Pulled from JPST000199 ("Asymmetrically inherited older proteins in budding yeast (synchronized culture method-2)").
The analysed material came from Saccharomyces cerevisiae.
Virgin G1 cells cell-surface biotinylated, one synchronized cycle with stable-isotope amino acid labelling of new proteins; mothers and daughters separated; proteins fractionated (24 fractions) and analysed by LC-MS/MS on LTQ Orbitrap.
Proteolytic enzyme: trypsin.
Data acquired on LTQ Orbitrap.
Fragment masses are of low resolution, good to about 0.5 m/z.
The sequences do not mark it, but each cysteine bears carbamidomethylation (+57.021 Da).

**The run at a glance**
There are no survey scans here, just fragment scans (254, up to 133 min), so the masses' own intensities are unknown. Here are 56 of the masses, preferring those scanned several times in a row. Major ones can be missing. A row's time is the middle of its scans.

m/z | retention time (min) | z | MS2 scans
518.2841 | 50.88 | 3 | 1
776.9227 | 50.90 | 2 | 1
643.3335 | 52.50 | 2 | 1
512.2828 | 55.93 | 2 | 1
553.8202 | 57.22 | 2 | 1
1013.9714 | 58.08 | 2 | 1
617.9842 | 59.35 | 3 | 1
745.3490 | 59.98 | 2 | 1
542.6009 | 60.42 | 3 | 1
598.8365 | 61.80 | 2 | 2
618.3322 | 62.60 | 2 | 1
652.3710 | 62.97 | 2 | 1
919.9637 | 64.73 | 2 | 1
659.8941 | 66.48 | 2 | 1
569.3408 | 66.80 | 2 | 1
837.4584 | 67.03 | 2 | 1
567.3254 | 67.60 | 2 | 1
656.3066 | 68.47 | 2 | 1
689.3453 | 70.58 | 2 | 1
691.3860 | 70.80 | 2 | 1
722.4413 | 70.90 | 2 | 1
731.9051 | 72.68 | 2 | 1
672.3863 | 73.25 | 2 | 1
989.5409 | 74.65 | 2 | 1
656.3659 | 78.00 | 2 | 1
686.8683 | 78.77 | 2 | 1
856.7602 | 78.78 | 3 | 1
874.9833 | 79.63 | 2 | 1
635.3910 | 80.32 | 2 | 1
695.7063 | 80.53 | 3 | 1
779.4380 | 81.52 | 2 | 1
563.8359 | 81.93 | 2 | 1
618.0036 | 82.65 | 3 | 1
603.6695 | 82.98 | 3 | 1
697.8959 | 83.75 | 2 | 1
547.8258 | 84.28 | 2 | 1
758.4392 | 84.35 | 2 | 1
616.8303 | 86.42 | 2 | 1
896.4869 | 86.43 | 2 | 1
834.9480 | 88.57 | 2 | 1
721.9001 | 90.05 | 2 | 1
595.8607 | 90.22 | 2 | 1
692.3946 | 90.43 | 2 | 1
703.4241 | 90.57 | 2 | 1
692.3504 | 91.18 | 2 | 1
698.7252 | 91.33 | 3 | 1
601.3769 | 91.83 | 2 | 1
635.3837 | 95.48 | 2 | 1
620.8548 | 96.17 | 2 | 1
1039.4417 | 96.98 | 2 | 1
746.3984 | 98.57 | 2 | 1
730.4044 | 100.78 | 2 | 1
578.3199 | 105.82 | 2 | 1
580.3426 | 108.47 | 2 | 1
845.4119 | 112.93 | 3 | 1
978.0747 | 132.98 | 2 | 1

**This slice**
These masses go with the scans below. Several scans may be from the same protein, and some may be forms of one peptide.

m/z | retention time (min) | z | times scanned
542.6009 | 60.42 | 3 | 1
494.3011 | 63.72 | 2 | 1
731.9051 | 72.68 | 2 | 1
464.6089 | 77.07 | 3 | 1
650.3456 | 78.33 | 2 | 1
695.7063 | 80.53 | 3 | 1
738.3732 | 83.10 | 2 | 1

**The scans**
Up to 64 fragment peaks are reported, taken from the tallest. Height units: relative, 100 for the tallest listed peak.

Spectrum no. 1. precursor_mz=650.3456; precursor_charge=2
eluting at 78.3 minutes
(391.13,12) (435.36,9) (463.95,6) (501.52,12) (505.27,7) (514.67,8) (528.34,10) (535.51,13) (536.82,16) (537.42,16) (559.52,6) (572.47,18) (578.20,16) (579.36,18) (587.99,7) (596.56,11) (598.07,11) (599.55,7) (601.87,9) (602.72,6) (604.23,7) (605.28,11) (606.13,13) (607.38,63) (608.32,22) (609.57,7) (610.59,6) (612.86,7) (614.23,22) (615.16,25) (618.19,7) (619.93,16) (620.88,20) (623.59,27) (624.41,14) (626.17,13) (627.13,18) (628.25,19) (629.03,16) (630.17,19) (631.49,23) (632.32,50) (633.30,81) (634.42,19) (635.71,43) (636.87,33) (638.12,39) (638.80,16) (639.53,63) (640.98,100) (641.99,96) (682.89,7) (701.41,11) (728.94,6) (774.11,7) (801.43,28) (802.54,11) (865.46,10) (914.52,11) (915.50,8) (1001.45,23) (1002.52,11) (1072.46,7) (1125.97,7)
Matched peaks: 435.36 is y3, 501.52 is y8 2+, 536.82 is y9 2+, 572.47 is y4, 612.86 is y11-H2O 2+, 640.98 is precursor-H2O 2+, 801.43 is y6, 802.54 is y6 isotope, 865.46 is b9, 914.52 is y7, 915.50 is y7 isotope, 1001.45 is y8, 1002.52 is y8 isotope, 1072.46 is y9
What it could be:
#1 GGIASLNDHFLR (confidence 85%)
#2 something unlisted (confidence 15%)
From: Phosphatidylinositol 4-kinase PIK1 (PIK1, P39104)

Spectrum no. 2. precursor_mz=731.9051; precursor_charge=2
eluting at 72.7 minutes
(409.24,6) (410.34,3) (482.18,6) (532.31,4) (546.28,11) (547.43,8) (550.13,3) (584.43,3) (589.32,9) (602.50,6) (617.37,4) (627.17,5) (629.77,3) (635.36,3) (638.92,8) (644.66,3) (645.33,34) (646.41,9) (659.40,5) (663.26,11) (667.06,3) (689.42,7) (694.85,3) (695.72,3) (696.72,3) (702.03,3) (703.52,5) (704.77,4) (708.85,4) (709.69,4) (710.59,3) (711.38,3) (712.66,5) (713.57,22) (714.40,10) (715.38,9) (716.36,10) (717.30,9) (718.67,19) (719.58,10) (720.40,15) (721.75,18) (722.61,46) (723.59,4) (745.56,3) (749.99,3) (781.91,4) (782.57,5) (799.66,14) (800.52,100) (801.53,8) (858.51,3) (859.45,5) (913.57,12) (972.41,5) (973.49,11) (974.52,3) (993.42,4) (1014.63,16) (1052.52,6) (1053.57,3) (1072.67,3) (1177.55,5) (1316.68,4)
Matched peaks: 532.31 is b5-H2O, 550.13 is b5, 589.32 is y11 2+, 635.36 is a6, 638.92 is y12 2+, 645.33 is b6-H2O, 646.41 is b6-H2O isotope, 663.26 is b6, 722.61 is precursor-H2O 2+, 782.57 is y8-H2O, 800.52 is y8, 801.53 is y8 isotope, 913.57 is y9, 1014.63 is y10, 1177.55 is y11
What it could be:
#1 GEVYTIPLGGSVHK(+6) (confidence 90%)
From: Proteasome subunit beta type-1 (PRE3, P38624)

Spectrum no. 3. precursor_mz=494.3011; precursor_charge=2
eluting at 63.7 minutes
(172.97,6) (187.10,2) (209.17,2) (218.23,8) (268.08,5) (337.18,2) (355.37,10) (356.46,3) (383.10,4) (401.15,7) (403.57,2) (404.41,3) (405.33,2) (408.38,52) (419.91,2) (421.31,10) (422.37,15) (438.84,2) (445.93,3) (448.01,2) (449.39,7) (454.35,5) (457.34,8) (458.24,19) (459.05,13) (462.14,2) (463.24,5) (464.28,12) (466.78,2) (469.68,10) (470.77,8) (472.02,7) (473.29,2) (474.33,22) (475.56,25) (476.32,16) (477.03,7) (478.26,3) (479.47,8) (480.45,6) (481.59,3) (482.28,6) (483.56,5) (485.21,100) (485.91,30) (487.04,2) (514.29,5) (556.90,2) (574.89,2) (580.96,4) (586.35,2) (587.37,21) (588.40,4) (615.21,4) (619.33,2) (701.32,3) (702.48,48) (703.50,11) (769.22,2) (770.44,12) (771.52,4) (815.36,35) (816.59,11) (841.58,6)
Matched peaks: 172.97 is b2, 268.08 is b3-H2O, 383.10 is b4-H2O, 401.15 is b4, 408.38 is y7 2+, 457.34 is y4-NH3, 474.33 is y4, 485.21 is precursor-H2O 2+, 514.29 is b5, 587.37 is y5, 588.40 is y5 isotope, 702.48 is y6, 703.50 is y6 isotope, 815.36 is y7
What it could be:
#1 ATIDILHAK(+6) (confidence 99%)
From: Protein ERP1 (ERP1, Q05359)

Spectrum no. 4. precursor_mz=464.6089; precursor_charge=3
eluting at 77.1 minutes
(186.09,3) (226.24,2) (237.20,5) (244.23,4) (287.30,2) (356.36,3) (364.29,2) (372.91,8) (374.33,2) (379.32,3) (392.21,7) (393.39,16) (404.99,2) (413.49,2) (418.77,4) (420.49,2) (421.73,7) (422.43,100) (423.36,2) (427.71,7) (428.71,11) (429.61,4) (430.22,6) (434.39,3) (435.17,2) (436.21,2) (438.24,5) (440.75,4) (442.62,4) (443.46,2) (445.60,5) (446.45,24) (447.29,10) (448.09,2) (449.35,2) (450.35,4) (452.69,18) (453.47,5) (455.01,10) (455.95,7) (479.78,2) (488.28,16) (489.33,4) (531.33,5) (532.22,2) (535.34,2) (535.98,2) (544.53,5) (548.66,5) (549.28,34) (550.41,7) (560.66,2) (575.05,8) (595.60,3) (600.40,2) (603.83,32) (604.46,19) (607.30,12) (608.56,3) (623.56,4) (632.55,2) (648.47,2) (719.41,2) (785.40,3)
Matched peaks: 372.91 is y6 2+, 393.39 is b7 2+, 422.43 is y7 2+, 434.39 is b4, 531.33 is b5-H2O, 532.22 is b5-H2O isotope, 549.28 is b5, 550.41 is b5 isotope, 607.30 is y5, 648.47 is b6, 785.40 is b7
What it could be:
#1 GK(+6)LEDVHLPFPK(+6) (confidence 99%)
From: Protein arginine N-methyltransferase 1 (HMT1, P38074)

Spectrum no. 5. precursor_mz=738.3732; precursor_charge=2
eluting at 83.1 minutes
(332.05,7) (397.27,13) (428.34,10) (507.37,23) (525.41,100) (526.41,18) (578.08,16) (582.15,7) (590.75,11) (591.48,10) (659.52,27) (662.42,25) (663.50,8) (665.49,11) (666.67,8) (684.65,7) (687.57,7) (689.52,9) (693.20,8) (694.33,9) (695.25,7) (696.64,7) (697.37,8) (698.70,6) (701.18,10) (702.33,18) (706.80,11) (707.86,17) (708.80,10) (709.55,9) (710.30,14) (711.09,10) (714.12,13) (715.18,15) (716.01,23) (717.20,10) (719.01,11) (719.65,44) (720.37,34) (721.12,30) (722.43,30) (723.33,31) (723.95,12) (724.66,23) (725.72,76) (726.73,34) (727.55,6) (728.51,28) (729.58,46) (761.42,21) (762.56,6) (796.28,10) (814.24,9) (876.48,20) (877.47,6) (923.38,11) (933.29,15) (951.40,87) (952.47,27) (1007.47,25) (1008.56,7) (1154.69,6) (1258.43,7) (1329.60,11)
Matched peaks: 428.34 is y4, 507.37 is y5-H2O, 525.41 is y5, 526.41 is y5 isotope, 578.08 is y10 2+, 582.15 is b5-H2O, 659.52 is y11 2+, 662.42 is y6, 663.50 is y6 isotope, 665.49 is b12 2+, 697.37 is b6-H2O, 715.18 is b6, 729.58 is precursor-H2O 2+, 761.42 is y7, 762.56 is y7 isotope, 796.28 is b7-H2O, 814.24 is b7, 876.48 is y8, 877.47 is y8 isotope, 923.38 is a8, 933.29 is b8-H2O, 951.40 is b8, 952.47 is b8 isotope, 1007.47 is y9, 1008.56 is y9 isotope, 1154.69 is y10, 1258.43 is b11, 1329.60 is b12
What it could be:
#1 GTYFMDVHPPLAK (confidence 99%)
From: Dolichyl-phosphate-mannose--protein mannosyltransferase 1 (PMT1, P33775)

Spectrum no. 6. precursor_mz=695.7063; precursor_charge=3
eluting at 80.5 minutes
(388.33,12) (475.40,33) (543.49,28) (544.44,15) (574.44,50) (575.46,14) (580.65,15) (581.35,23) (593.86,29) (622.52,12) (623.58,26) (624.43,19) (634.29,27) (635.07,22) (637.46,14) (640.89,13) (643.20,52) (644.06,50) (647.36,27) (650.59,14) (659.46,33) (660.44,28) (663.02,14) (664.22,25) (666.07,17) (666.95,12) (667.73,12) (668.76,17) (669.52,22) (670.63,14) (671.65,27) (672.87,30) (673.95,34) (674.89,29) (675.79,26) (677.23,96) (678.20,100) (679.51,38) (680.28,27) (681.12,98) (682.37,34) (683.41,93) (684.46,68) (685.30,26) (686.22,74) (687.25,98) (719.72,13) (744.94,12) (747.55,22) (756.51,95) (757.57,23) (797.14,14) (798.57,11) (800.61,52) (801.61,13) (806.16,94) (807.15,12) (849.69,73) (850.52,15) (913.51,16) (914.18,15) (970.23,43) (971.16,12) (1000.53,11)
Matched peaks: 388.33 is y3, 475.40 is y4, 543.49 is b10 2+, 574.44 is y5, 575.46 is y5 isotope, 593.86 is b11 2+, 643.20 is b12 2+, 669.52 is y6-H2O, 756.51 is b14 2+, 800.61 is y7, 801.61 is y7 isotope, 806.16 is b15 2+, 849.69 is b16 2+, 913.51 is b8 or b17 2+, 970.23 is b18 2+, 1000.53 is y9
What it could be:
#1 LKDDHSGCTATVILVSQLK (confidence 99%)
From: Protein phosphatase 2C homolog 3 (PTC3, P34221)

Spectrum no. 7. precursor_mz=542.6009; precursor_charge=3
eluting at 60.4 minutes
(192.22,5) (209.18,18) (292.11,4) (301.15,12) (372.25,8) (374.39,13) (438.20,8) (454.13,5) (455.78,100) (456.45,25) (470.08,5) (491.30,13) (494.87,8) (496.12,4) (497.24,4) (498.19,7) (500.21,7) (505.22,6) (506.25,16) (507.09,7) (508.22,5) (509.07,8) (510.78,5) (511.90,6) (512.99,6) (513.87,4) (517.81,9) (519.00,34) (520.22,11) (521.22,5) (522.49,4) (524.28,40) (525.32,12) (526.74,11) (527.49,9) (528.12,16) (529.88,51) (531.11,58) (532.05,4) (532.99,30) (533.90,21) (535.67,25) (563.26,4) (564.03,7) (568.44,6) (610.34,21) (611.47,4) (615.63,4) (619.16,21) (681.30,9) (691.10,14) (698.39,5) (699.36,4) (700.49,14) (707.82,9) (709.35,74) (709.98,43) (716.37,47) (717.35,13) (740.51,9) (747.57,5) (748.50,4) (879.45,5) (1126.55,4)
Matched peaks: 209.18 is b2, 301.15 is b5 2+, 372.25 is b3, 374.39 is y6 2+, 455.78 is y7 2+, 500.21 is b4, 509.07 is b8 2+, 519.00 is y12 3+, 564.03 is y9 2+, 610.34 is y5, 611.47 is y5 isotope, 698.39 is b6-H2O, 700.49 is y11-H2O 2+, 709.35 is y11 2+, 716.37 is b6, 717.35 is b6 isotope, 747.57 is y6, 879.45 is b7, 1126.55 is y9
What it could be:
#1 AHYQTDYHLMNVK(+6) (confidence 99%)
From: tRNA endonuclease VMS1 (VMS1, Q04311)

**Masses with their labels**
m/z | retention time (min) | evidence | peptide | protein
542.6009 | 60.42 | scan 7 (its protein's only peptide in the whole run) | AHYQTDYHLMNVK(+6) | VMS1 (rests on one peptide)
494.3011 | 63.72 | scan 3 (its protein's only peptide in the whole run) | ATIDILHAK(+6) | ERP1 (rests on one peptide)
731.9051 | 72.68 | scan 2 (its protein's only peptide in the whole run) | GEVYTIPLGGSVHK(+6) | PRE3 (rests on one peptide)
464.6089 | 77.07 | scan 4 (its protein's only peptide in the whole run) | GK(+6)LEDVHLPFPK(+6) | HMT1 (rests on one peptide)
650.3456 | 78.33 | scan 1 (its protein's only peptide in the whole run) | GGIASLNDHFLR | PIK1 (rests on one peptide)
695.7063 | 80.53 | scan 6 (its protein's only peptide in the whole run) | LKDDHSGCTATVILVSQLK | PTC3 (rests on one peptide)
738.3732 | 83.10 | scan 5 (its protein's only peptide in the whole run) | GTYFMDVHPPLAK | PMT1 (rests on one peptide)